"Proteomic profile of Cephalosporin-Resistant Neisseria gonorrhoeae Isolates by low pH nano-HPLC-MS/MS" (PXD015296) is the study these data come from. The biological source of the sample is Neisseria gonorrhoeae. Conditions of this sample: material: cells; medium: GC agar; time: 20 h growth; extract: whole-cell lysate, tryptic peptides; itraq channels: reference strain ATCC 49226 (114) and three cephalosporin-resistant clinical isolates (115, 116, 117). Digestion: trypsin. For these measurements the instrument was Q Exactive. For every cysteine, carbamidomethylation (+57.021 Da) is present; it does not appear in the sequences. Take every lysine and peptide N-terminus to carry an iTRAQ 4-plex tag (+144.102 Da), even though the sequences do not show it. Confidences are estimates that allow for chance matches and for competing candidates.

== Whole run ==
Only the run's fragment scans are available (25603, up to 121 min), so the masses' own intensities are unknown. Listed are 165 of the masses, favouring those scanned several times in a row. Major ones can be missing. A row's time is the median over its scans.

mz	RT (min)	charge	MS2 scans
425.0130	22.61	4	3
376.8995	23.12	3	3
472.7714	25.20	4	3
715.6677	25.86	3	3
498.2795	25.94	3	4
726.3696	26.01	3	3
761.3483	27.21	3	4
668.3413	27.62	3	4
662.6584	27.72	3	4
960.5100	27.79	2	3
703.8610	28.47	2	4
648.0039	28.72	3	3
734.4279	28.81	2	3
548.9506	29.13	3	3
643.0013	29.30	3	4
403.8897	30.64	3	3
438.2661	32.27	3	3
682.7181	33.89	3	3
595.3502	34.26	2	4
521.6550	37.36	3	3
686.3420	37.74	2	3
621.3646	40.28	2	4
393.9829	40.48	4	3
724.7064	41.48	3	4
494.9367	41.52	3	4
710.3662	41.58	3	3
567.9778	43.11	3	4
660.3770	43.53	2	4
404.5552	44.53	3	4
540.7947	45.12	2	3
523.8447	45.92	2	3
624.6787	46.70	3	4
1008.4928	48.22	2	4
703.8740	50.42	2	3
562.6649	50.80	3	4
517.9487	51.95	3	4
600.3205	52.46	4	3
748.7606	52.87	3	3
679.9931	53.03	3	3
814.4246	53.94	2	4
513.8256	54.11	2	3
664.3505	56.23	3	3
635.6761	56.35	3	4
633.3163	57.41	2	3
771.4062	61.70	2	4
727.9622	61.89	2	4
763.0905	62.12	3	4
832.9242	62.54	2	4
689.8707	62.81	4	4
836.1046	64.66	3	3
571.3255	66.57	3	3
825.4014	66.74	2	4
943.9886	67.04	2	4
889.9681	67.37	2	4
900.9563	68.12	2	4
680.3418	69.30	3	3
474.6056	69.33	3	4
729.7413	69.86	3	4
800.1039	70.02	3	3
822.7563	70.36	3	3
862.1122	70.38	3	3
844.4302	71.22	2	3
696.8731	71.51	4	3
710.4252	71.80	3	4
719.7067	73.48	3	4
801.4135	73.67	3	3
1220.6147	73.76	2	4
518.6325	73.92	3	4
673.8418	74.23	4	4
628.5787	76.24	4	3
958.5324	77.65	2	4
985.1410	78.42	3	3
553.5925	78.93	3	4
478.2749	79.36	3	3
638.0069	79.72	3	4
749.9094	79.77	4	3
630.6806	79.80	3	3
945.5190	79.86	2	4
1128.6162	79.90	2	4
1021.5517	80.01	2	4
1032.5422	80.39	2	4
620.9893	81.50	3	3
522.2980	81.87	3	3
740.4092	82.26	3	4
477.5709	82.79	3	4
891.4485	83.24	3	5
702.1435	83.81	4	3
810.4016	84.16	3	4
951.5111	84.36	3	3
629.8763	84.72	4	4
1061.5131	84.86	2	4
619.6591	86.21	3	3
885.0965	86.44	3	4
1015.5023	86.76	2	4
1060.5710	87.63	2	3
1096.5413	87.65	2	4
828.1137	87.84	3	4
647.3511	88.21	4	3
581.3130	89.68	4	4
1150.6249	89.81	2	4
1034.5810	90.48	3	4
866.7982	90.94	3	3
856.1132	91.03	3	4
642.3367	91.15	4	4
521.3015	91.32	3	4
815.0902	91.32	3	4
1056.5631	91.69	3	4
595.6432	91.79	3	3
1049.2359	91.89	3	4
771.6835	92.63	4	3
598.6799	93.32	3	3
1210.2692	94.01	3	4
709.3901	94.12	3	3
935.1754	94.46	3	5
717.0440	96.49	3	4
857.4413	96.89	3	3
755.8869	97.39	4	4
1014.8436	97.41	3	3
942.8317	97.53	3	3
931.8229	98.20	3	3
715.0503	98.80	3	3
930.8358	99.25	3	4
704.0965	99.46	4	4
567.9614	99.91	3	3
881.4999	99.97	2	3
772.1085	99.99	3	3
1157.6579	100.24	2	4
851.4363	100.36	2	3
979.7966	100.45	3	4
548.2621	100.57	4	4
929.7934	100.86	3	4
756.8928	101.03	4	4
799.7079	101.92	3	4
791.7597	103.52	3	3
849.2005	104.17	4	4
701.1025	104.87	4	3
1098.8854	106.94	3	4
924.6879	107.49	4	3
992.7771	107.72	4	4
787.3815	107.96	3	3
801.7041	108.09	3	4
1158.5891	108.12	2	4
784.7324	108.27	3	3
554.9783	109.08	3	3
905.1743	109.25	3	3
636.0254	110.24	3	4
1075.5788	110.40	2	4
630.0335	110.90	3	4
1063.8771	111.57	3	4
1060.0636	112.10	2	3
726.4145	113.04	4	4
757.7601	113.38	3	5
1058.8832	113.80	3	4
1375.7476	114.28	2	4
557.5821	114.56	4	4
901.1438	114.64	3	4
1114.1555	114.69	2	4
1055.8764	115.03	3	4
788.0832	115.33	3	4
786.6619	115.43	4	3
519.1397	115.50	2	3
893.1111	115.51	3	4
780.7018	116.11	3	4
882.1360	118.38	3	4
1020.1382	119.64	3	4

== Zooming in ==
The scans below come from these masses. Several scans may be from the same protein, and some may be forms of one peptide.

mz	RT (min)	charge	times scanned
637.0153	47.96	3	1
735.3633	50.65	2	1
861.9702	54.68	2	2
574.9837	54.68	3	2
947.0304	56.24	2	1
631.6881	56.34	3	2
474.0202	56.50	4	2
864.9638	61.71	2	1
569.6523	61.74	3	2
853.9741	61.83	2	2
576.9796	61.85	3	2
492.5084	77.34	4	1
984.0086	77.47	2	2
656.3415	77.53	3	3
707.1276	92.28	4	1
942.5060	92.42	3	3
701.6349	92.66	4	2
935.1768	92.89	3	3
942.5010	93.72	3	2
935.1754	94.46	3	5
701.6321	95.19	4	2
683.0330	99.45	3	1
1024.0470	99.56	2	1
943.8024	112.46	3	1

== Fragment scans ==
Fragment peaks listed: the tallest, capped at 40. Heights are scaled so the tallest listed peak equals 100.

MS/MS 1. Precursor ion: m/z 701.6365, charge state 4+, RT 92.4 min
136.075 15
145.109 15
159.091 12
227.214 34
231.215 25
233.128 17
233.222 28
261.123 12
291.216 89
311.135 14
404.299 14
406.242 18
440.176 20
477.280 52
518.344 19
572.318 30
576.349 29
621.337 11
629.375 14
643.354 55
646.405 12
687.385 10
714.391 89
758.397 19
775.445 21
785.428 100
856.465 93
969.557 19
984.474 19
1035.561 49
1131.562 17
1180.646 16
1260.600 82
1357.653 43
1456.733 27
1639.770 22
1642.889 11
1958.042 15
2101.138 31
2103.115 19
What each peak is: [(291.216, "y1 +K"), (406.242, "y2 +D"), (477.280, "y3 +A"), (576.349, "y4 +V"), (775.445, "y6 +AQ"), (1035.561, "y8 +PY"), (572.318, "b4"), (643.354, "b5 +A"), (714.391, "b6 +A"), (785.428, "b7 +A"), (856.465, "b8 +A"), (969.557, "b9 +L"), (687.385, "y5-NH3"), (1180.646, "b11-H2O"), (233.128, "internal PY-CO"), (261.123, "internal PY"), (136.075, "Imm-Y"), (145.109, "tag ion")]
Best match: LNAEAAAALQTAGITVEPYAQVADK
Match confidence: 0.90
Runners-up: none

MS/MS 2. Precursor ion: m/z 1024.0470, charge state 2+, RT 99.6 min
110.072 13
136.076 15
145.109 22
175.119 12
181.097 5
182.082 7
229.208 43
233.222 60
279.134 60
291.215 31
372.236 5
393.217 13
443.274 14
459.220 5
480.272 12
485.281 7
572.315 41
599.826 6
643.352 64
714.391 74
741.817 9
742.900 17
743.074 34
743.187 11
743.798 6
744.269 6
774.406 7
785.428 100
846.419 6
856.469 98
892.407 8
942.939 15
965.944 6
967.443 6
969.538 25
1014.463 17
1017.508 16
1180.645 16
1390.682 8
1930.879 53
Compared with scan 1, the neutral mass is about 756.44 Da lighter. The peaks in common include that scan's b4, b5, b6, b7 and b8.
What each peak is: [(182.082, "y1 +Y"), (279.134, "y2 +P"), (372.236, "b2 +LN"), (443.274, "b3 +A"), (572.315, "b4 +E"), (643.352, "b5 +A"), (714.391, "b6 +A"), (785.428, "b7 +A"), (856.469, "b8 +A"), (1180.645, "b11-H2O"), (136.076, "Imm-Y"), (145.109, "tag ion")]
Best match: LNAEAAAALQTAGITVEPY
Match confidence: 0.99
Runners-up: none

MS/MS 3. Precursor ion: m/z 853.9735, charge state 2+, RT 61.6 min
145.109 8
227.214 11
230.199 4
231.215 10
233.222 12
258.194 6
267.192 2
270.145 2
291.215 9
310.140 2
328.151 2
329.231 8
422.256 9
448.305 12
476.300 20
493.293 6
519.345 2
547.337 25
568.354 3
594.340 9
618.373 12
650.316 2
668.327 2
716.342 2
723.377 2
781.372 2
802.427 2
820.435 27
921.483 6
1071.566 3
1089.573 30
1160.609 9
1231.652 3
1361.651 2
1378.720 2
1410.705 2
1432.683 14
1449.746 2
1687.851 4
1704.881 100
What each peak is: [(291.215, "y1 +K"), (422.256, "y2 +M"), (493.293, "y3 +A"), (594.340, "y4 +T"), (723.377, "y5 +E"), (820.435, "y6 +P"), (921.483, "y7 +T"), (1089.573, "y9 +PA"), (1160.609, "y10 +A"), (1231.652, "y11 +A"), (1378.720, "y12 +F"), (1449.746, "y13 +A"), (258.194, "b1 +I"), (329.231, "b2 +A"), (476.300, "b3 +F"), (547.337, "b4 +A"), (618.373, "b5 +A"), (802.427, "y6-H2O"), (1071.566, "y9-H2O"), (230.199, "a1"), (448.305, "a3"), (519.345, "a4"), (270.145, "internal PAT"), (310.140, "internal TPE-H2O"), (328.151, "internal TPE"), (145.109, "tag ion")]
Best match: IAFAAPATPETAMK
Match confidence: 0.99
Runners-up: none

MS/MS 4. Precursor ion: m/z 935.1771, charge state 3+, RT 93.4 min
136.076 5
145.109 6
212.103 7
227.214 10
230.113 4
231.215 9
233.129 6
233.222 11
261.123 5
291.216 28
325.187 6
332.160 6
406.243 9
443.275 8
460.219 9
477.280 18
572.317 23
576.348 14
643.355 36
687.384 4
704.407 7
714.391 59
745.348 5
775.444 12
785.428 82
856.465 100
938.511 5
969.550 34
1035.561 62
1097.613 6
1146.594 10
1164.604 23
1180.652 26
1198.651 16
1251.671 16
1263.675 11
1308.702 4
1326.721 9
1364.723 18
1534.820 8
Same neutral mass as scan 1, at another charge. Recurring here: scan 1's b8, b9, y1, y2, y3, y4, y6 and y8.
What each peak is: [(291.216, "y1 +K"), (406.243, "y2 +D"), (477.280, "y3 +A"), (576.348, "y4 +V"), (704.407, "y5 +Q"), (775.444, "y6 +A"), (938.511, "y7 +Y"), (1035.561, "y8 +P"), (1164.604, "y9 +E"), (1263.675, "y10 +V"), (1364.723, "y11 +T"), (1534.820, "y13 +GI"), (443.275, "b3 +LNA"), (572.317, "b4 +E"), (643.355, "b5 +A"), (714.391, "b6 +A"), (785.428, "b7 +A"), (856.465, "b8 +A"), (969.550, "b9 +L"), (1097.613, "b10 +Q"), (1198.651, "b11 +T"), (1326.721, "b13 +AG"), (687.384, "y5-NH3"), (1146.594, "y9-H2O"), (1180.652, "b11-H2O"), (1308.702, "b13-H2O"), (212.103, "internal QT-H2O"), (230.113, "internal QT"), (233.129, "internal PY-CO"), (261.123, "internal PY"), (332.160, "internal PYA"), (460.219, "internal PYAQ"), (136.076, "Imm-Y"), (145.109, "tag ion")]
Best match: LNAEAAAALQTAGITVEPYAQVADK
Match confidence: 0.99
Runners-up: none

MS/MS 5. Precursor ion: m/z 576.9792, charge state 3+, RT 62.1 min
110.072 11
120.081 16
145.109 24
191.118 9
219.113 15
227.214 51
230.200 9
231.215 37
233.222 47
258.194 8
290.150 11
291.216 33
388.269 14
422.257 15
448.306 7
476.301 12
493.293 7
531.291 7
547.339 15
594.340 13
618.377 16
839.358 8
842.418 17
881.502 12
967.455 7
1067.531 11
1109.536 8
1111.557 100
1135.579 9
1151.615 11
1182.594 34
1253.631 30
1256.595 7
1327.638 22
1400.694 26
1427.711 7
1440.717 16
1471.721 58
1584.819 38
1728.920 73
Compared with scan 3, this peptide measures about 21.98 Da heavier. Shared peaks include scan 3's b1, b3, b4, b5, y1, y2, y3 and y4. Shifted by that mass: that scan's y6 to 842.418, y9 to 1111.557, y10 to 1182.594, y11 to 1253.631, y12 to 1400.694.
What each peak is: [(291.216, "y1 +K"), (422.257, "y2 +M"), (493.293, "y3 +A"), (594.340, "y4 +T"), (842.418, "y6 +PE(+21.98)"), (1111.557, "y9 +PAT"), (1182.594, "y10 +A"), (1253.631, "y11 +A"), (1400.694, "y12 +F"), (1471.721, "y13 +A"), (258.194, "b1 +I"), (476.301, "b3 +AF"), (547.339, "b4 +A"), (618.377, "b5 +A"), (1135.579, "b10"), (230.200, "a1"), (448.306, "a3"), (1728.920, "p"), (191.118, "internal AF-CO"), (219.113, "internal AF"), (290.150, "internal AFA"), (120.081, "Imm-F"), (145.109, "tag ion")]
Best match: IAFAAPATPETAMK with a sodium ion in place of a proton (+21.982 Da); the site is not settled
Match confidence: 0.90
Runners-up: none

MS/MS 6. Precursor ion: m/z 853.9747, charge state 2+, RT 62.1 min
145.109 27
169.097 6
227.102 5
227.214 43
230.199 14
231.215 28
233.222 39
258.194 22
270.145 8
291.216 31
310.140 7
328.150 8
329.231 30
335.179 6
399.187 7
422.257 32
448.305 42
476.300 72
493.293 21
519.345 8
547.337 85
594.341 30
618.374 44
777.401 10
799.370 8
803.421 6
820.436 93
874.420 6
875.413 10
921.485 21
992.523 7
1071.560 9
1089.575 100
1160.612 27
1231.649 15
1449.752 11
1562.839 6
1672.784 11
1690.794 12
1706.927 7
The same precursor as scan 3. The peaks in common include that scan's y3, y4, y6, y7, y9, y10, y11 and y13.
What each peak is: [(291.216, "y1 +K"), (422.257, "y2 +M"), (493.293, "y3 +A"), (594.341, "y4 +T"), (820.436, "y6 +PE"), (921.485, "y7 +T"), (992.523, "y8 +A"), (1089.575, "y9 +P"), (1160.612, "y10 +A"), (1231.649, "y11 +A"), (1449.752, "y13 +AF"), (258.194, "b1 +I"), (329.231, "b2 +A"), (476.300, "b3 +F"), (547.337, "b4 +A"), (618.374, "b5 +A"), (1071.560, "y9-H2O"), (230.199, "a1"), (448.305, "a3"), (519.345, "a4"), (169.097, "internal AP"), (227.102, "internal PE"), (270.145, "internal PAT"), (310.140, "internal TPE-H2O"), (328.150, "internal TPE"), (399.187, "internal ATPE"), (145.109, "tag ion")]
Best match: IAFAAPATPETAMK
Match confidence: 0.99
Runners-up: none

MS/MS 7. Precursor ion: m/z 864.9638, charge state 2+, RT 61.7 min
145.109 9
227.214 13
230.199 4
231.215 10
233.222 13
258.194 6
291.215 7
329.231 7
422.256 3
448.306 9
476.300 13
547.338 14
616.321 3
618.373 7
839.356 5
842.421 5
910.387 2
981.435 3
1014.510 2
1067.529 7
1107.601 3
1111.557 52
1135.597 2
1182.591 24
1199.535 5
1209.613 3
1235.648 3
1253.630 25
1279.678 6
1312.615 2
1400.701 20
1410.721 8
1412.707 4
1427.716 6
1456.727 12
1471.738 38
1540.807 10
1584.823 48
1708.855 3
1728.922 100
The same neutral mass as scan 5, in a different charge state and at about the same time. Shared peaks include that scan's y1, y2, y6, y9, y10, y11, y12 and y13.
What each peak is: [(291.215, "y1 +K"), (422.256, "y2 +M"), (842.421, "y6"), (1014.510, "y8 +AT"), (1111.557, "y9 +P"), (1182.591, "y10 +A"), (1253.630, "y11 +A"), (1400.701, "y12 +F"), (1471.738, "y13 +A"), (258.194, "b1 +I"), (329.231, "b2 +A"), (476.300, "b3 +F"), (547.338, "b4 +A"), (618.373, "b5 +A"), (1135.597, "b10"), (230.199, "a1"), (448.306, "a3"), (1107.601, "a10"), (1728.922, "p"), (145.109, "tag ion")]
Best match: IAFAAPATPETAMK and a sodium ion in place of a proton (+21.982 Da), position not fixed by the fragments
Match confidence: 0.90
Runners-up: none

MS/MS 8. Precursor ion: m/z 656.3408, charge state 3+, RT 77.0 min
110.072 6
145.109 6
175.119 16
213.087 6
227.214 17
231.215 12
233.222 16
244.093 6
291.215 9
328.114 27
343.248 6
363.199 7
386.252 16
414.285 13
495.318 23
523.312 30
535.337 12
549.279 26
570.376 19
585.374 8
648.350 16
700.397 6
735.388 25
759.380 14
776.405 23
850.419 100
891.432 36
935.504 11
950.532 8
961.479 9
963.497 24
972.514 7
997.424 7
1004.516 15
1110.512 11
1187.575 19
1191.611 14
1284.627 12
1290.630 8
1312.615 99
What each peak is: [(175.119, "y1 +R"), (363.199, "y3 +TS"), (549.279, "y4 +W"), (648.350, "y5 +V"), (776.405, "y6 +Q"), (891.432, "y7 +D"), (1004.516, "y8 +L"), (386.252, "b2 +IQ"), (523.312, "b3 +H"), (735.388, "b5 +PD"), (850.419, "b6 +D"), (963.497, "b7 +L"), (1191.611, "b9 +LD"), (759.380, "y6-NH3"), (495.318, "a3"), (935.504, "a7"), (213.087, "internal PD"), (244.093, "internal DQ"), (328.114, "internal PDD"), (110.072, "Imm-H"), (145.109, "tag ion")]
Best match: IQHPDDLLDQVWTSR
Match confidence: 0.99
Runners-up: none

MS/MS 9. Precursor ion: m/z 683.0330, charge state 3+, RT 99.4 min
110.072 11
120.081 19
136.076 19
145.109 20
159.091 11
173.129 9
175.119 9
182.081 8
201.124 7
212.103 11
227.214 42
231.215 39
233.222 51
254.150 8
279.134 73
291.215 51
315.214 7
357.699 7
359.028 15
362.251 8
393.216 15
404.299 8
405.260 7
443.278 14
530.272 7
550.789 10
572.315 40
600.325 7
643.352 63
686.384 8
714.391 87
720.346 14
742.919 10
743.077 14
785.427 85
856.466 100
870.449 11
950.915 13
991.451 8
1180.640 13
The same neutral mass as scan 2, at another charge and at about the same time. Recurring here: scan 2's b3, b4, b5, b6, b7, b8, y1 and y2.
What each peak is: [(182.081, "y1 +Y"), (279.134, "y2 +P"), (443.278, "b3 +LNA"), (572.315, "b4 +E"), (643.352, "b5 +A"), (714.391, "b6 +A"), (785.427, "b7 +A"), (856.466, "b8 +A"), (1180.640, "b11-H2O"), (173.129, "internal TV-CO"), (201.124, "internal TV"), (136.076, "Imm-Y"), (145.109, "tag ion")]
Best match: LNAEAAAALQTAGITVEPY
Match confidence: 0.90
Runners-up: none

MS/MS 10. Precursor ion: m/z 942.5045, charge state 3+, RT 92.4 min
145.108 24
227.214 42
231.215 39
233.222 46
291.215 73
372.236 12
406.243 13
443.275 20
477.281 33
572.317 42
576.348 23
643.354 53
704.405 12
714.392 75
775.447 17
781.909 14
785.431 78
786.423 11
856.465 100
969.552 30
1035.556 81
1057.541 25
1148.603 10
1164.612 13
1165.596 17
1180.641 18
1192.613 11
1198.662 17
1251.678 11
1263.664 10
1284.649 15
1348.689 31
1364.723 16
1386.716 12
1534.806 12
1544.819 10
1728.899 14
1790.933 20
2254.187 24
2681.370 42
What each peak is: none made
Best match: not identified

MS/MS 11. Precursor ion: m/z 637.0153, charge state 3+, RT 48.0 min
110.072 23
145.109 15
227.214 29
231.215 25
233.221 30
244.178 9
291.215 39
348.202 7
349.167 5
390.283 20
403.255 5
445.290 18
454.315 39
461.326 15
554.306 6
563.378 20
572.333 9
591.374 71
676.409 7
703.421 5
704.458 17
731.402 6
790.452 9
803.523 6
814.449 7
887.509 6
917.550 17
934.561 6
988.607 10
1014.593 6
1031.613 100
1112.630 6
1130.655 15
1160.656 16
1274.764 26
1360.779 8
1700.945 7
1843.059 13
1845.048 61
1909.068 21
What each peak is: [(291.215, "y1 +K"), (445.290, "y3 +PG"), (934.561, "y7"), (1031.613, "y8 +P"), (1160.656, "y9 +E"), (1360.779, "y11 +SI"), (349.167, "b2 +GM(+15.99)"), (1014.593, "y8-NH3"), (814.449, "b7-CH4SO"), (145.109, "tag ion")]
Best match: GM(+15.99)VTSIEPGLYRPGK
Match confidence: 0.90
Runners-up: none
Looks chimeric with: VPLHIVNAENSQAVK/3 at m/z 636.37, with y2 390.283, b3 454.315, b4 591.374, y5 676.409, b5 704.458, y6 790.452, b6 803.523, b8 988.607

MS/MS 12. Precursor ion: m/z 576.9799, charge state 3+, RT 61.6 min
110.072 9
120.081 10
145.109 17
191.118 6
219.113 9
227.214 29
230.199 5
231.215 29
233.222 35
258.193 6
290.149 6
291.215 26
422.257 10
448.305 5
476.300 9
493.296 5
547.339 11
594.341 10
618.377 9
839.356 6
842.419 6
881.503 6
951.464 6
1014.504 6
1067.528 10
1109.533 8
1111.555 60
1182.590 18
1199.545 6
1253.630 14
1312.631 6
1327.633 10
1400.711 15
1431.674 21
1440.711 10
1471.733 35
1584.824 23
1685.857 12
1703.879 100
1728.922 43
The same precursor as scan 5. Recurring here: that scan's y3, y4, y6, y9, y10, y11, y12 and y13.
What each peak is: [(291.215, "y1 +K"), (422.257, "y2 +M"), (493.296, "y3 +A"), (594.341, "y4 +T"), (842.419, "y6 +PE(+21.98)"), (1014.504, "y8 +AT"), (1111.555, "y9 +P"), (1182.590, "y10 +A"), (1253.630, "y11 +A"), (1400.711, "y12 +F"), (1471.733, "y13 +A"), (258.193, "b1 +I"), (476.300, "b3 +AF"), (547.339, "b4 +A"), (618.377, "b5 +A"), (230.199, "a1"), (448.305, "a3"), (1728.922, "p"), (290.149, "internal AFA"), (120.081, "Imm-F"), (145.109, "tag ion")]
Best match: IAFAAPATPETAMK and a sodium ion in place of a proton (+21.982 Da), position not fixed by the fragments
Match confidence: 0.90
Runners-up: none

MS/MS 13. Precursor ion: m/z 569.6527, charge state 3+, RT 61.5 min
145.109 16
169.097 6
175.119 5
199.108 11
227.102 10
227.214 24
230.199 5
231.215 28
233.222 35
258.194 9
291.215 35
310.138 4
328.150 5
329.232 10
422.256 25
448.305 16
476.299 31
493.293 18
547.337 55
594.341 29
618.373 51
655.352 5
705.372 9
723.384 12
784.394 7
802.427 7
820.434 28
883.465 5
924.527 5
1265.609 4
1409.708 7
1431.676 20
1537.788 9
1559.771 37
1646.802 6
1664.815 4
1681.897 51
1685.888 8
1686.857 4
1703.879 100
Same neutral mass as scan 6, at another charge. Recurring here: that scan's b3, b4, b5, y1, y2, y3, y4 and y6.
What each peak is: [(291.215, "y1 +K"), (422.256, "y2 +M"), (493.293, "y3 +A"), (594.341, "y4 +T"), (723.384, "y5 +E"), (820.434, "y6 +P"), (258.194, "b1 +I"), (329.232, "b2 +A"), (476.299, "b3 +F"), (547.337, "b4 +A"), (618.373, "b5 +A"), (705.372, "y5-H2O"), (802.427, "y6-H2O"), (230.199, "a1"), (448.305, "a3"), (169.097, "internal AP"), (199.108, "internal TP"), (227.102, "internal PE"), (310.138, "internal TPE-H2O"), (328.150, "internal TPE"), (145.109, "tag ion")]
Best match: IAFAAPATPETAMK
Match confidence: 0.99
Runners-up: none

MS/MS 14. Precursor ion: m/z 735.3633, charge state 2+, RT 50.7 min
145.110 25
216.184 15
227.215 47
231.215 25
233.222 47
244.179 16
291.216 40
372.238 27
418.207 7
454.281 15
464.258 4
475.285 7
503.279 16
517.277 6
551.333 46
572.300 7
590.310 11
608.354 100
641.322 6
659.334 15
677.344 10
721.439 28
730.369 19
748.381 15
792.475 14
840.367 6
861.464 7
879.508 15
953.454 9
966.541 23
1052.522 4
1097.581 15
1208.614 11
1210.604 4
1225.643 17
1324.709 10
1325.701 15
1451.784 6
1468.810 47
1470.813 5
What each peak is: [(840.367, "y6"), (953.454, "y7 +L"), (1052.522, "y8 +V"), (1210.604, "y10 +SA"), (418.207, "b3 +DSA"), (517.277, "b4 +V"), (145.110, "tag ion")]
Best match: DSAVLFTEQCR
Match confidence: 0.90
Runners-up: none
Looks chimeric with: VQMSSAIGPYK/2 at m/z 734.91, with y1 291.216, b2 372.238, y2 454.281, b3 503.279, y3 551.333, b4 590.310, y4 608.354, b5 677.344, y5 721.439, b6 748.381, y6 792.475, b7 861.464, y7 879.508, y8 966.541, y9 1097.581, y10 1225.643

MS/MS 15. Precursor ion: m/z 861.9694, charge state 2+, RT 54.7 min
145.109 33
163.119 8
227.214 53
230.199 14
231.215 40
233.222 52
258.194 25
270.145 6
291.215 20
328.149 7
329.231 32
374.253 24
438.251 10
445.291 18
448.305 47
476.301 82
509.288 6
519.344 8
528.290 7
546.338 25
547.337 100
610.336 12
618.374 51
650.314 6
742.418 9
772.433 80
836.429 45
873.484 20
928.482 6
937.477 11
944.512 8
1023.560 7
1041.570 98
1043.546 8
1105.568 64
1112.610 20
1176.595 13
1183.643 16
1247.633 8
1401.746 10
Compared with scan 13, this peptide measures about 15.99 Da heavier. The peaks in common include that scan's b1, b2, b3, b4, b5 and y1. Moved by the same mass: scan 13's y2 to 438.251, y3 to 509.288, y4 to 610.336, y6 to 836.429.
What each peak is: [(291.215, "y1 +K"), (438.251, "y2 +M(+15.99)"), (509.288, "y3 +A"), (610.336, "y4 +T"), (836.429, "y6 +PE"), (937.477, "y7 +T"), (1105.568, "y9 +PA"), (1247.633, "y11 +AA"), (258.194, "b1 +I"), (329.231, "b2 +A"), (476.301, "b3 +F"), (547.337, "b4 +A"), (618.374, "b5 +A"), (374.253, "y2-CH4SO"), (445.291, "y3-CH4SO"), (546.338, "y4-CH4SO"), (772.433, "y6-CH4SO"), (873.484, "y7-CH4SO"), (944.512, "y8-CH4SO"), (1041.570, "y9-CH4SO"), (1112.610, "y10-CH4SO"), (1183.643, "y11-CH4SO"), (1401.746, "y13-CH4SO"), (230.199, "a1"), (448.305, "a3"), (519.344, "a4"), (270.145, "internal PAT"), (328.149, "internal TPE"), (145.109, "tag ion")]
Best match: IAFAAPATPETAM(+15.99)K
Match confidence: 0.99
Runners-up: none

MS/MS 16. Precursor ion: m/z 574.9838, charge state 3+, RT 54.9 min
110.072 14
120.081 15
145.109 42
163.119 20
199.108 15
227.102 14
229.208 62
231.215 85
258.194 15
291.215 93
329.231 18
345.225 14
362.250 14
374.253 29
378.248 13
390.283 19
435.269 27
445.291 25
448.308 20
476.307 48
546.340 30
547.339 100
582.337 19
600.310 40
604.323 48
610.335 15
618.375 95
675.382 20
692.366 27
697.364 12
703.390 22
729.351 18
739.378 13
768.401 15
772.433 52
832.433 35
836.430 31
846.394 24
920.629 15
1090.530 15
Same neutral mass as scan 15, in a different charge state and at about the same time. The peaks in common include scan 15's b1, b2, b4, b5, y1, y4 and y6.
What each peak is: [(291.215, "y1 +K"), (610.335, "y4 +TAM(+15.99)"), (739.378, "y5 +E"), (836.430, "y6 +P"), (258.194, "b1 +I"), (329.231, "b2 +A"), (547.339, "b4 +FA"), (618.375, "b5 +A"), (374.253, "y2-CH4SO"), (445.291, "y3-CH4SO"), (546.340, "y4-CH4SO"), (675.382, "y5-CH4SO"), (772.433, "y6-CH4SO"), (448.308, "a3"), (120.081, "Imm-F"), (145.109, "tag ion")]
Best match: IAFAAPATPETAM(+15.99)K
Match confidence: 0.98
Runners-up: none

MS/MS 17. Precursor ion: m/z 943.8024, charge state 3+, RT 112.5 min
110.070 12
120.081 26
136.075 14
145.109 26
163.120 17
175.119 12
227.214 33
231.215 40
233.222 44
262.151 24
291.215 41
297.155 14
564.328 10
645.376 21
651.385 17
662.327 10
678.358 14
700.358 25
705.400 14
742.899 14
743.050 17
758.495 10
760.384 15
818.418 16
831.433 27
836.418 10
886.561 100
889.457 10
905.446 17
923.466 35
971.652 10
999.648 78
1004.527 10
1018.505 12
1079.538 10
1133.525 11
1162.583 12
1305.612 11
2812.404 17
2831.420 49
What each peak is: [(175.119, "y1 +R"), (262.151, "y2 +S"), (662.327, "y5 +WVD"), (818.418, "y7 +GV"), (889.457, "y8 +A"), (1018.505, "y9 +E"), (678.358, "b5"), (836.418, "b7 +TG"), (923.466, "b8 +S"), (1079.538, "b10 +VG"), (905.446, "b8-H2O"), (1004.527, "b9-H2O"), (1162.583, "b11-H2O"), (120.081, "Imm-F"), (145.109, "tag ion")]
Best match: ELSGFTGSVGTFVVTANEAGVWVDSR
Match confidence: 0.90
Runners-up: none

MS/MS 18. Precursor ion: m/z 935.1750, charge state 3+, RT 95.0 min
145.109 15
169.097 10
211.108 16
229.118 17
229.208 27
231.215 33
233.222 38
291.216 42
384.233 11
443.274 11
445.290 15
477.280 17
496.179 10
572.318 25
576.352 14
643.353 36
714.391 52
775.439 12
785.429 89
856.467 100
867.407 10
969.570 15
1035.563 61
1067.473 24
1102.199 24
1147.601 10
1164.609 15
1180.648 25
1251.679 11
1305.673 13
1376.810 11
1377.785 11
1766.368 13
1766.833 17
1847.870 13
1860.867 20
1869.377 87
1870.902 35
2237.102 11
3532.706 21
The same precursor as scan 4, but 2 min later. The peaks in common include scan 4's b7, b8, y1, y3, y4, y6, y8 and y9.
What each peak is: [(291.216, "y1 +K"), (477.280, "y3 +AD"), (576.352, "y4 +V"), (775.439, "y6 +AQ"), (1035.563, "y8 +PY"), (1164.609, "y9 +E"), (443.274, "b3 +LNA"), (572.318, "b4 +E"), (643.353, "b5 +A"), (714.391, "b6 +A"), (785.429, "b7 +A"), (856.467, "b8 +A"), (1180.648, "b11-H2O"), (1251.679, "b12-H2O"), (211.108, "internal VE-H2O"), (229.118, "internal VE"), (145.109, "tag ion")]
Best match: LNAEAAAALQTAGITVEPYAQVADK
Match confidence: 0.99
Runners-up: none

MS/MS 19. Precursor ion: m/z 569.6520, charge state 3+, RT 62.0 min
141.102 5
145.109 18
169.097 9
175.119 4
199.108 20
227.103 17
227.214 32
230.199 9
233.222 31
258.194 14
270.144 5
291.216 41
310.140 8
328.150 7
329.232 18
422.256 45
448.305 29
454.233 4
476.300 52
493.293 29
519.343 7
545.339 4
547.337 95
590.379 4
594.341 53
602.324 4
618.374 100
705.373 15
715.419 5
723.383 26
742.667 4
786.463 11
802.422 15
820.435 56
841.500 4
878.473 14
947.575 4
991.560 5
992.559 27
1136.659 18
The same neutral mass as scan 6, at another charge and at about the same time. The peaks in common include scan 6's b3, b4, b5, y1, y2, y3, y4 and y6.
What each peak is: [(291.216, "y1 +K"), (422.256, "y2 +M"), (493.293, "y3 +A"), (594.341, "y4 +T"), (723.383, "y5 +E"), (820.435, "y6 +P"), (258.194, "b1 +I"), (329.232, "b2 +A"), (476.300, "b3 +F"), (547.337, "b4 +A"), (618.374, "b5 +A"), (786.463, "b7 +PA"), (705.373, "y5-H2O"), (802.422, "y6-H2O"), (230.199, "a1"), (448.305, "a3"), (519.343, "a4"), (590.379, "a5"), (141.102, "internal AP-CO"), (169.097, "internal AP"), (199.108, "internal TP"), (227.103, "internal PE"), (270.144, "internal PAT"), (310.140, "internal TPE-H2O"), (328.150, "internal TPE"), (145.109, "tag ion")]
Best match: IAFAAPATPETAMK
Match confidence: 0.99
Runners-up: none

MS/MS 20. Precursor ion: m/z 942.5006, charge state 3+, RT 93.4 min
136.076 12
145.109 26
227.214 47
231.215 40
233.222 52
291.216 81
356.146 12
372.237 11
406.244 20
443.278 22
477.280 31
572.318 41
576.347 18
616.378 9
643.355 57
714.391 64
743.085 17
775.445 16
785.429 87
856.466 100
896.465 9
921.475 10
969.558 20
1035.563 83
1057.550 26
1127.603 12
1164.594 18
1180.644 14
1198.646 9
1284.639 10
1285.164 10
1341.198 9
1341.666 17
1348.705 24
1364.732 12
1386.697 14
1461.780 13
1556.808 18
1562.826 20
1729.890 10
What each peak is: none made
Best match: no reliable match

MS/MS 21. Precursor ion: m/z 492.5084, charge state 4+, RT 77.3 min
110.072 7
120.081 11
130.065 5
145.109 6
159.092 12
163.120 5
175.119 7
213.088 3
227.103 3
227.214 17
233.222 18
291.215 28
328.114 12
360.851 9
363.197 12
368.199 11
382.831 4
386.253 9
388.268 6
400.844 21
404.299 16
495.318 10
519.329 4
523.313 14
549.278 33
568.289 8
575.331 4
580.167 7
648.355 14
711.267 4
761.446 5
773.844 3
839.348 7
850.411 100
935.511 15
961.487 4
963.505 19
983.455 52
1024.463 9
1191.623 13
Same neutral mass as scan 8, at another charge and at about the same time. Shared peaks include that scan's b3, b6, b7, b9, y1, y3, y4 and y5.
What each peak is: [(175.119, "y1 +R"), (363.197, "y3 +TS"), (549.278, "y4 +W"), (648.355, "y5 +V"), (386.253, "b2 +IQ"), (523.313, "b3 +H"), (368.199, "b5 2+ +PD"), (850.411, "b6 +D"), (963.505, "b7 +L"), (1191.623, "b9 +LD"), (495.318, "a3"), (935.511, "a7"), (213.088, "internal PD"), (328.114, "internal PDD"), (110.072, "Imm-H"), (159.092, "Imm-W"), (145.109, "tag ion")]
Best match: IQHPDDLLDQVWTSR
Match confidence: 0.99
Runners-up: none

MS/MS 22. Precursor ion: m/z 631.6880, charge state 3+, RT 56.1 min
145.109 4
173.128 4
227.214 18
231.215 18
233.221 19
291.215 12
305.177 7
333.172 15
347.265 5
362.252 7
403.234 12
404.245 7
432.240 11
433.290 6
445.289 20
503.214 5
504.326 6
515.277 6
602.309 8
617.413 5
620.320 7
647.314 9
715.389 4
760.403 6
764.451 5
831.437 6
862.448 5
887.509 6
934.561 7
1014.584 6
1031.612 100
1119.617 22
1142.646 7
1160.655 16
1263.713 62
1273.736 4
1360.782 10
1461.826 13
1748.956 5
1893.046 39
Against scan 11, the neutral mass is about 15.98 Da lighter. Recurring here: scan 11's y1, y3, y7, y8, y9 and y11.
What each peak is: [(291.215, "y1 +K"), (445.289, "y3 +PG"), (764.451, "y5 +YR"), (934.561, "y7 +GL"), (1031.612, "y8 +P"), (1160.655, "y9 +E"), (1273.736, "y10 +I"), (1360.782, "y11 +S"), (1461.826, "y12 +T"), (333.172, "b2 +GM"), (432.240, "b3 +V"), (620.320, "b5 +TS"), (862.448, "b7 +IE"), (1014.584, "y8-NH3"), (1142.646, "y9-H2O"), (515.277, "b4-H2O"), (602.309, "b5-H2O"), (715.389, "b6-H2O"), (305.177, "a2"), (404.245, "a3"), (1893.046, "p"), (145.109, "tag ion")]
Best match: GMVTSIEPGLYRPGK
Match confidence: 0.99
Runners-up: none

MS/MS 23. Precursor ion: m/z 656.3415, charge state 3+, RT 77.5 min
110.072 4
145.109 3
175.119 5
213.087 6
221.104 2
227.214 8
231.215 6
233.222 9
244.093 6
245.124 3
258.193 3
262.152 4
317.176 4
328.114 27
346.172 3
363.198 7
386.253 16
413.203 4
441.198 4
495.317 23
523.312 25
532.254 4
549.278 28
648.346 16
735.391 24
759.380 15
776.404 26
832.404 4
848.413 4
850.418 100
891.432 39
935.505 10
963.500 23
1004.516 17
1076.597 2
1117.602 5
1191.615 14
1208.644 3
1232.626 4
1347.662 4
Same neutral mass as scan 21, at another charge and at about the same time. Shared peaks include that scan's b3, b6, b7, b9, y1, y3, y4 and y5.
What each peak is: [(175.119, "y1 +R"), (262.152, "y2 +S"), (363.198, "y3 +T"), (549.278, "y4 +W"), (648.346, "y5 +V"), (776.404, "y6 +Q"), (891.432, "y7 +D"), (1004.516, "y8 +L"), (1117.602, "y9 +L"), (1232.626, "y10 +D"), (1347.662, "y11 +D"), (258.193, "b1 +I"), (386.253, "b2 +Q"), (523.312, "b3 +H"), (735.391, "b5 +PD"), (850.418, "b6 +D"), (963.500, "b7 +L"), (1191.615, "b9 +LD"), (245.124, "y2-NH3"), (346.172, "y3-NH3"), (532.254, "y4-NH3"), (759.380, "y6-NH3"), (832.404, "b6-H2O"), (495.317, "a3"), (935.505, "a7"), (213.087, "internal PD"), (244.093, "internal DQ"), (328.114, "internal PDD"), (441.198, "internal PDDL"), (110.072, "Imm-H"), (145.109, "tag ion")]
Best match: IQHPDDLLDQVWTSR
Match confidence: 0.99
Runners-up: none

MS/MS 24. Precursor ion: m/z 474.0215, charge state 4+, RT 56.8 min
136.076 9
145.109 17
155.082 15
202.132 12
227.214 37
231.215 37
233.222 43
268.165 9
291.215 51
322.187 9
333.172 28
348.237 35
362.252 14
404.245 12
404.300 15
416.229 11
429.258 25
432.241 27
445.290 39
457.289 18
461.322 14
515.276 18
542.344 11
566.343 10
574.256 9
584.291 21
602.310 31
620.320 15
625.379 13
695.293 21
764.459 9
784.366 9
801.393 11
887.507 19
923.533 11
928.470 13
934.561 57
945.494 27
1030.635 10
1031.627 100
Same neutral mass as scan 22, at another charge. The peaks in common include scan 22's b2, b3, b5, y1, y3, y5 and y7.
What each peak is: [(291.215, "y1 +K"), (348.237, "y2 +G"), (445.290, "y3 +P"), (764.459, "y5 +YR"), (934.561, "y7 +GL"), (202.132, "b1 +G"), (333.172, "b2 +M"), (432.241, "b3 +V"), (620.320, "b5 +TS"), (515.276, "b4-H2O"), (602.310, "b5-H2O"), (404.245, "a3"), (155.082, "internal PG"), (268.165, "internal PGL"), (136.076, "Imm-Y"), (145.109, "tag ion")]
Best match: GMVTSIEPGLYRPGK
Match confidence: 0.90
Runners-up: none

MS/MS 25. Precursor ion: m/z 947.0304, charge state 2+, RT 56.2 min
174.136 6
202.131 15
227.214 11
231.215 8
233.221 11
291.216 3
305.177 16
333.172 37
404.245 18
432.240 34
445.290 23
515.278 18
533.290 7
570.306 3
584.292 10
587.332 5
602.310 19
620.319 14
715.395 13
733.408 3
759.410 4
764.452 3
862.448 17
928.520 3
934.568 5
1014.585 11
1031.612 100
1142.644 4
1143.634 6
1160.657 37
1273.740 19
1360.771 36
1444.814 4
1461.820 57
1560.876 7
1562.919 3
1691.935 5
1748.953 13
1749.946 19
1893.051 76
The same neutral mass as scan 22, in a different charge state and at about the same time. The peaks in common include that scan's y3, y5, y7, y8, y9, y10, y11 and y12.
What each peak is: [(291.216, "y1 +K"), (445.290, "y3 +PG"), (764.452, "y5 +YR"), (934.568, "y7 +GL"), (1031.612, "y8 +P"), (1160.657, "y9 +E"), (1273.740, "y10 +I"), (1360.771, "y11 +S"), (1461.820, "y12 +T"), (1560.876, "y13 +V"), (1691.935, "y14 +M"), (202.131, "b1 +G"), (333.172, "b2 +M"), (432.240, "b3 +V"), (533.290, "b4 +T"), (620.319, "b5 +S"), (733.408, "b6 +I"), (862.448, "b7 +E"), (1014.585, "y8-NH3"), (1142.644, "y9-H2O"), (1143.634, "y9-NH3"), (515.278, "b4-H2O"), (602.310, "b5-H2O"), (715.395, "b6-H2O"), (174.136, "a1"), (305.177, "a2"), (404.245, "a3"), (1893.051, "p"), (587.332, "internal PGLYR")]
Best match: GMVTSIEPGLYRPGK
Match confidence: 0.99
Runners-up: none

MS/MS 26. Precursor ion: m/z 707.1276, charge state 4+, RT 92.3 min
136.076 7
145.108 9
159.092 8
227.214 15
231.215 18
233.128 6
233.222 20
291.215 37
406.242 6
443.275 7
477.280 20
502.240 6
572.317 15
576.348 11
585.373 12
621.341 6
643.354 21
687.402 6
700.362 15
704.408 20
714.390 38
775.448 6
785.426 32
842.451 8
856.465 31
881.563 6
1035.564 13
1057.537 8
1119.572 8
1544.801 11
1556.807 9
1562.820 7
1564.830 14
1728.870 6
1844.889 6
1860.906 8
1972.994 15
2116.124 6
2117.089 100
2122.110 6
Compared with scan 1, this peptide measures about 21.96 Da heavier. The peaks in common include scan 1's b7, b8, y1, y2, y3, y4, y6 and y8.
What each peak is: [(291.215, "y1 +K"), (406.242, "y2 +D"), (477.280, "y3 +A"), (576.348, "y4 +V"), (704.408, "y5 +Q"), (775.448, "y6 +A"), (1035.564, "y8 +PY"), (1556.807, "y13"), (443.275, "b3 +LNA"), (572.317, "b4 +E"), (643.354, "b5 +A"), (714.390, "b6 +A"), (785.426, "b7 +A"), (856.465, "b8 +A"), (2122.110, "b20"), (136.076, "Imm-Y"), (145.108, "tag ion")]
Best match: LNAEAAAALQTAGITVEPYAQVADK with a sodium ion in place of a proton (+21.982 Da) (unlocalised)
Match confidence: 0.90
Runners-up: none

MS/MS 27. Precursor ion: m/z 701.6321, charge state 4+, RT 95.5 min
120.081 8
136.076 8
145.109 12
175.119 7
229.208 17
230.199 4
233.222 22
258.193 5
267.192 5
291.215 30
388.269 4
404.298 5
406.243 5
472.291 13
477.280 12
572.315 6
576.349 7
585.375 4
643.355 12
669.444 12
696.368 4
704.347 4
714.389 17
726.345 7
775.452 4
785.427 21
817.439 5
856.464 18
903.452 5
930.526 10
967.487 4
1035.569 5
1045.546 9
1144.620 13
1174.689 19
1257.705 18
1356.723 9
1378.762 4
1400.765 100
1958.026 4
Same neutral mass as scan 18, at another charge. Shared peaks include that scan's b6, b7, b8, y1, y3, y4, y6 and y8.
What each peak is: [(291.215, "y1 +K"), (406.243, "y2 +D"), (477.280, "y3 +A"), (576.349, "y4 +V"), (775.452, "y6 +AQ"), (1035.569, "y8 +PY"), (258.193, "b1 +L"), (572.315, "b4 +NAE"), (643.355, "b5 +A"), (714.389, "b6 +A"), (785.427, "b7 +A"), (856.464, "b8 +A"), (696.368, "b6-H2O"), (230.199, "a1"), (136.076, "Imm-Y"), (145.109, "tag ion")]
Best match: LNAEAAAALQTAGITVEPYAQVADK
Match confidence: 0.99
Runners-up: none
Looks chimeric with: LVDLLTEAVER/2 at m/z 701.41, with y1 175.119, b3 472.291, b4 585.375, y7 817.439, y8 930.526, y10 1144.620

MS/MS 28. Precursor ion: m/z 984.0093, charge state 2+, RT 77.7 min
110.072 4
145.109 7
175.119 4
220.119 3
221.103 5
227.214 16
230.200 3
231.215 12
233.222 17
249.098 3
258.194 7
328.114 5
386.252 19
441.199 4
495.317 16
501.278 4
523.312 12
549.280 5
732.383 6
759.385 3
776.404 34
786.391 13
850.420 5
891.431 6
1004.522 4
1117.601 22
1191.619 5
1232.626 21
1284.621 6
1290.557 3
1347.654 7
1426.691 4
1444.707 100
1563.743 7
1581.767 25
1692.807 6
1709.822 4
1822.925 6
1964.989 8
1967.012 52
Same neutral mass as scan 21, at another charge and at about the same time. The peaks in common include that scan's b2, b3, b6, b9, y1 and y4.
What each peak is: [(175.119, "y1 +R"), (549.280, "y4 +WTS"), (776.404, "y6 +QV"), (891.431, "y7 +D"), (1004.522, "y8 +L"), (1117.601, "y9 +L"), (1232.626, "y10 +D"), (1347.654, "y11 +D"), (1444.707, "y12 +P"), (1581.767, "y13 +H"), (1709.822, "y14 +Q"), (258.194, "b1 +I"), (386.252, "b2 +Q"), (523.312, "b3 +H"), (850.420, "b6 +PDD"), (1191.619, "b9 +LLD"), (759.385, "y6-NH3"), (1426.691, "y12-H2O"), (1563.743, "y13-H2O"), (1692.807, "y14-NH3"), (230.200, "a1"), (495.317, "a3"), (1967.012, "p"), (328.114, "internal PDD"), (441.199, "internal PDDL"), (110.072, "Imm-H"), (145.109, "tag ion")]
Best match: IQHPDDLLDQVWTSR
Match confidence: 0.99
Runners-up: none

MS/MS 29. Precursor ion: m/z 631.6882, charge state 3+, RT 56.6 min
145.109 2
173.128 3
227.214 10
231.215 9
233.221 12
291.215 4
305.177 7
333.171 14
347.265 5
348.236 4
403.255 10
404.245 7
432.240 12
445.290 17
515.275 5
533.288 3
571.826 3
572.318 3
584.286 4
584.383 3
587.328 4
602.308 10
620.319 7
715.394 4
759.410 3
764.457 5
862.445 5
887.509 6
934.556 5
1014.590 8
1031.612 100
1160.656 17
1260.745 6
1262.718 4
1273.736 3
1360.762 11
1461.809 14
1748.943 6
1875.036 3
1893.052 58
The same precursor as scan 22. Recurring here: that scan's y3, y5, y7, y8, y9, y10, y11 and y12.
What each peak is: [(291.215, "y1 +K"), (348.236, "y2 +G"), (445.290, "y3 +P"), (764.457, "y5 +YR"), (934.556, "y7 +GL"), (1031.612, "y8 +P"), (1160.656, "y9 +E"), (1273.736, "y10 +I"), (1360.762, "y11 +S"), (1461.809, "y12 +T"), (333.171, "b2 +GM"), (432.240, "b3 +V"), (533.288, "b4 +T"), (620.319, "b5 +S"), (862.445, "b7 +IE"), (1014.590, "y8-NH3"), (571.826, "y9-H2O 2+"), (572.318, "y9-NH3 2+"), (515.275, "b4-H2O"), (602.308, "b5-H2O"), (715.394, "b6-H2O"), (305.177, "a2"), (404.245, "a3"), (1893.052, "p"), (587.328, "internal PGLYR"), (145.109, "tag ion")]
Best match: GMVTSIEPGLYRPGK
Match confidence: 0.99
Runners-up: none

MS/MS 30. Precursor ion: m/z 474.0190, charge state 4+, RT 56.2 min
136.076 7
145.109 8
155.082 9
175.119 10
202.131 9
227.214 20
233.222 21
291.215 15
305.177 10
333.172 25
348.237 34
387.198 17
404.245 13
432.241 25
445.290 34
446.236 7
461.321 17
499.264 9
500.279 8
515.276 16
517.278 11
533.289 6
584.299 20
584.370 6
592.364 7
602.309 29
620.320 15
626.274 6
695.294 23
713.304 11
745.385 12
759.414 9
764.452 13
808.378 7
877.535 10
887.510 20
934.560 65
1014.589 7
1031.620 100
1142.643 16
Same neutral mass as scan 25, at another charge and at about the same time. Recurring here: scan 25's b3, b4, b5, y1, y3, y5, y7 and y8.
What each peak is: [(291.215, "y1 +K"), (348.237, "y2 +G"), (445.290, "y3 +P"), (764.452, "y5 +YR"), (877.535, "y6 +L"), (934.560, "y7 +G"), (1031.620, "y8 +P"), (202.131, "b1 +G"), (333.172, "b2 +M"), (432.241, "b3 +V"), (533.289, "b4 +T"), (620.320, "b5 +S"), (584.370, "y4-NH3"), (1014.589, "y8-NH3"), (1142.643, "y9-H2O"), (515.276, "b4-H2O"), (602.309, "b5-H2O"), (305.177, "a2"), (404.245, "a3"), (155.082, "internal PG"), (136.076, "Imm-Y"), (145.109, "tag ion")]
Best match: GMVTSIEPGLYRPGK
Match confidence: 0.99
Runners-up: none
Looks chimeric with: VDSALDATLPDR/3 at m/z 472.92, with y1 175.119, y3 387.198, b3 446.236, b4 517.278, b6 745.385

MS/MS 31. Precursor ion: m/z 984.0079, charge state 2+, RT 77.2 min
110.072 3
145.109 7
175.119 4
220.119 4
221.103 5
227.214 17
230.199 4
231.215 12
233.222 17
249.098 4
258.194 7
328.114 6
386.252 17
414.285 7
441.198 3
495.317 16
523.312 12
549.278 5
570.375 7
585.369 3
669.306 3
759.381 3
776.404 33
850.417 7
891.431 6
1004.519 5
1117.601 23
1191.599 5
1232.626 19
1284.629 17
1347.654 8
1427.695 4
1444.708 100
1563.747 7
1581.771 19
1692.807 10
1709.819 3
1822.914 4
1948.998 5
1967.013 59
Same neutral mass as scan 8, in a different charge state and at about the same time. Shared peaks include scan 8's b2, b3, b6, y1, y4, y6, y7 and y8.
What each peak is: [(175.119, "y1 +R"), (549.278, "y4 +WTS"), (776.404, "y6 +QV"), (891.431, "y7 +D"), (1004.519, "y8 +L"), (1117.601, "y9 +L"), (1232.626, "y10 +D"), (1347.654, "y11 +D"), (1444.708, "y12 +P"), (1581.771, "y13 +H"), (1709.819, "y14 +Q"), (258.194, "b1 +I"), (386.252, "b2 +Q"), (523.312, "b3 +H"), (850.417, "b6 +PDD"), (759.381, "y6-NH3"), (1563.747, "y13-H2O"), (1692.807, "y14-NH3"), (230.199, "a1"), (495.317, "a3"), (1967.013, "p"), (328.114, "internal PDD"), (441.198, "internal PDDL"), (669.306, "internal PDDLLD"), (110.072, "Imm-H"), (145.109, "tag ion")]
Best match: IQHPDDLLDQVWTSR
Match confidence: 0.99
Runners-up: none

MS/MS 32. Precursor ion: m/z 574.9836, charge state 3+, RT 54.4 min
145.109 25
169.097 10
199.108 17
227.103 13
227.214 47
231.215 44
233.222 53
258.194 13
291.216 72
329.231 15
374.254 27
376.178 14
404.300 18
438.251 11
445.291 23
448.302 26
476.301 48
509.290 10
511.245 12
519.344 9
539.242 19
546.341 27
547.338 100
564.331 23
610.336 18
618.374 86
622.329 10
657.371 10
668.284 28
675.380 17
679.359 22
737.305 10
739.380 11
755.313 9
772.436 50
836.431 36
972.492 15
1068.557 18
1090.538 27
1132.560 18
Same precursor as scan 16. Shared peaks include that scan's b1, b2, b4, b5, y1, y4, y5 and y6.
What each peak is: [(291.216, "y1 +K"), (438.251, "y2 +M(+15.99)"), (509.290, "y3 +A"), (610.336, "y4 +T"), (739.380, "y5 +E"), (836.431, "y6 +P"), (258.194, "b1 +I"), (329.231, "b2 +A"), (476.301, "b3 +F"), (547.338, "b4 +A"), (618.374, "b5 +A"), (374.254, "y2-CH4SO"), (445.291, "y3-CH4SO"), (546.341, "y4-CH4SO"), (675.380, "y5-CH4SO"), (772.436, "y6-CH4SO"), (448.302, "a3"), (519.344, "a4"), (169.097, "internal AP"), (199.108, "internal TP"), (227.103, "internal PE"), (145.109, "tag ion")]
Best match: IAFAAPATPETAM(+15.99)K
Match confidence: 0.99
Runners-up: none

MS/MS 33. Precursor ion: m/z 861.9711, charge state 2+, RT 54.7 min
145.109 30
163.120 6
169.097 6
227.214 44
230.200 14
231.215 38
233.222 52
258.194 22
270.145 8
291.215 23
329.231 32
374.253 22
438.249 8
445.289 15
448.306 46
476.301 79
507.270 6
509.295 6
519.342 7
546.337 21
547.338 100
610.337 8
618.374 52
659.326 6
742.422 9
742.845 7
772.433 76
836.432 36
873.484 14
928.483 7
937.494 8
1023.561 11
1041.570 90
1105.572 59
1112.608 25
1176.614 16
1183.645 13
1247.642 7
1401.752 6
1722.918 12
Same neutral mass as scan 32, at another charge and at about the same time. Shared peaks include that scan's b3, b4, b5, y1, y2, y3, y4 and y6.
What each peak is: [(291.215, "y1 +K"), (438.249, "y2 +M(+15.99)"), (509.295, "y3 +A"), (610.337, "y4 +T"), (836.432, "y6 +PE"), (1105.572, "y9 +PAT"), (1176.614, "y10 +A"), (1247.642, "y11 +A"), (258.194, "b1 +I"), (329.231, "b2 +A"), (476.301, "b3 +F"), (547.338, "b4 +A"), (618.374, "b5 +A"), (374.253, "y2-CH4SO"), (445.289, "y3-CH4SO"), (546.337, "y4-CH4SO"), (772.433, "y6-CH4SO"), (873.484, "y7-CH4SO"), (1041.570, "y9-CH4SO"), (1112.608, "y10-CH4SO"), (1183.645, "y11-CH4SO"), (1401.752, "y13-CH4SO"), (230.200, "a1"), (448.306, "a3"), (519.342, "a4"), (169.097, "internal AP"), (270.145, "internal PAT"), (145.109, "tag ion")]
Best match: IAFAAPATPETAM(+15.99)K
Match confidence: 0.99
Runners-up: none

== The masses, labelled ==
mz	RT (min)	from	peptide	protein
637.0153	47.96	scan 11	GM(+15.99)VTSIEPGLYRPGK	X-Pro aminopeptidase (A0AB74ESZ5)
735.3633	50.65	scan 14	DSAVLFTEQCR	X-Pro aminopeptidase (A0AB74ESZ5)
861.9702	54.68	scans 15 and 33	IAFAAPATPETAM(+15.99)K	X-Pro aminopeptidase (A0AB74ESZ5)
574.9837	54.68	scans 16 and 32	IAFAAPATPETAM(+15.99)K	X-Pro aminopeptidase (A0AB74ESZ5)
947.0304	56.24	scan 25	GMVTSIEPGLYRPGK	X-Pro aminopeptidase (A0AB74ESZ5)
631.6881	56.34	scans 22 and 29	GMVTSIEPGLYRPGK	X-Pro aminopeptidase (A0AB74ESZ5)
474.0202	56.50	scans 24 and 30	GMVTSIEPGLYRPGK	X-Pro aminopeptidase (A0AB74ESZ5)
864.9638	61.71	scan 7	IAFAAPATPETAMK with a sodium ion in place of a proton (+21.982 Da); the site is not settled	X-Pro aminopeptidase (A0AB74ESZ5)
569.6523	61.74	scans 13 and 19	IAFAAPATPETAMK	X-Pro aminopeptidase (A0AB74ESZ5)
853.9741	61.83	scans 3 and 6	IAFAAPATPETAMK	X-Pro aminopeptidase (A0AB74ESZ5)
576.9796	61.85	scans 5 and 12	IAFAAPATPETAMK with a sodium ion in place of a proton (+21.982 Da) (unlocalised)	X-Pro aminopeptidase (A0AB74ESZ5)
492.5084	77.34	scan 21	IQHPDDLLDQVWTSR	X-Pro aminopeptidase (A0AB74ESZ5)
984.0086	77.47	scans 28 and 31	IQHPDDLLDQVWTSR	X-Pro aminopeptidase (A0AB74ESZ5)
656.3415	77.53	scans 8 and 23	IQHPDDLLDQVWTSR	X-Pro aminopeptidase (A0AB74ESZ5)
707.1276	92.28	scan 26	LNAEAAAALQTAGITVEPYAQVADK, carrying a sodium ion in place of a proton (+21.982 Da) at an undetermined site	X-Pro aminopeptidase (A0AB74ESZ5)
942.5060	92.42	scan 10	not assigned	-
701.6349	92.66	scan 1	LNAEAAAALQTAGITVEPYAQVADK	X-Pro aminopeptidase (A0AB74ESZ5)
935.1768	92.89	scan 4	LNAEAAAALQTAGITVEPYAQVADK	X-Pro aminopeptidase (A0AB74ESZ5)
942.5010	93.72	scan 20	not assigned	-
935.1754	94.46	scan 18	LNAEAAAALQTAGITVEPYAQVADK	X-Pro aminopeptidase (A0AB74ESZ5)
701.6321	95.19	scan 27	LNAEAAAALQTAGITVEPYAQVADK	X-Pro aminopeptidase (A0AB74ESZ5)
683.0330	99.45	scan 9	LNAEAAAALQTAGITVEPY	X-Pro aminopeptidase (A0AB74ESZ5)
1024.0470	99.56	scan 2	LNAEAAAALQTAGITVEPY	X-Pro aminopeptidase (A0AB74ESZ5)
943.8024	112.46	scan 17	ELSGFTGSVGTFVVTANEAGVWVDSR	a variant or close relative of X-Pro aminopeptidase (A0AB74ESZ5)

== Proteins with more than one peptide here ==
- Scans 1, 2, 3, 4, 5, 6, 7, 8, 9, 11, 12, 13, 14, 15, 16, 17, 18, 19, 21, 22, 23, 24, 25, 26, 27, 28, 29, 30, 31, 32 and 33: 7 peptides of X-Pro aminopeptidase (ESCNG_240003, A0AB74ESZ5) or of its close relatives.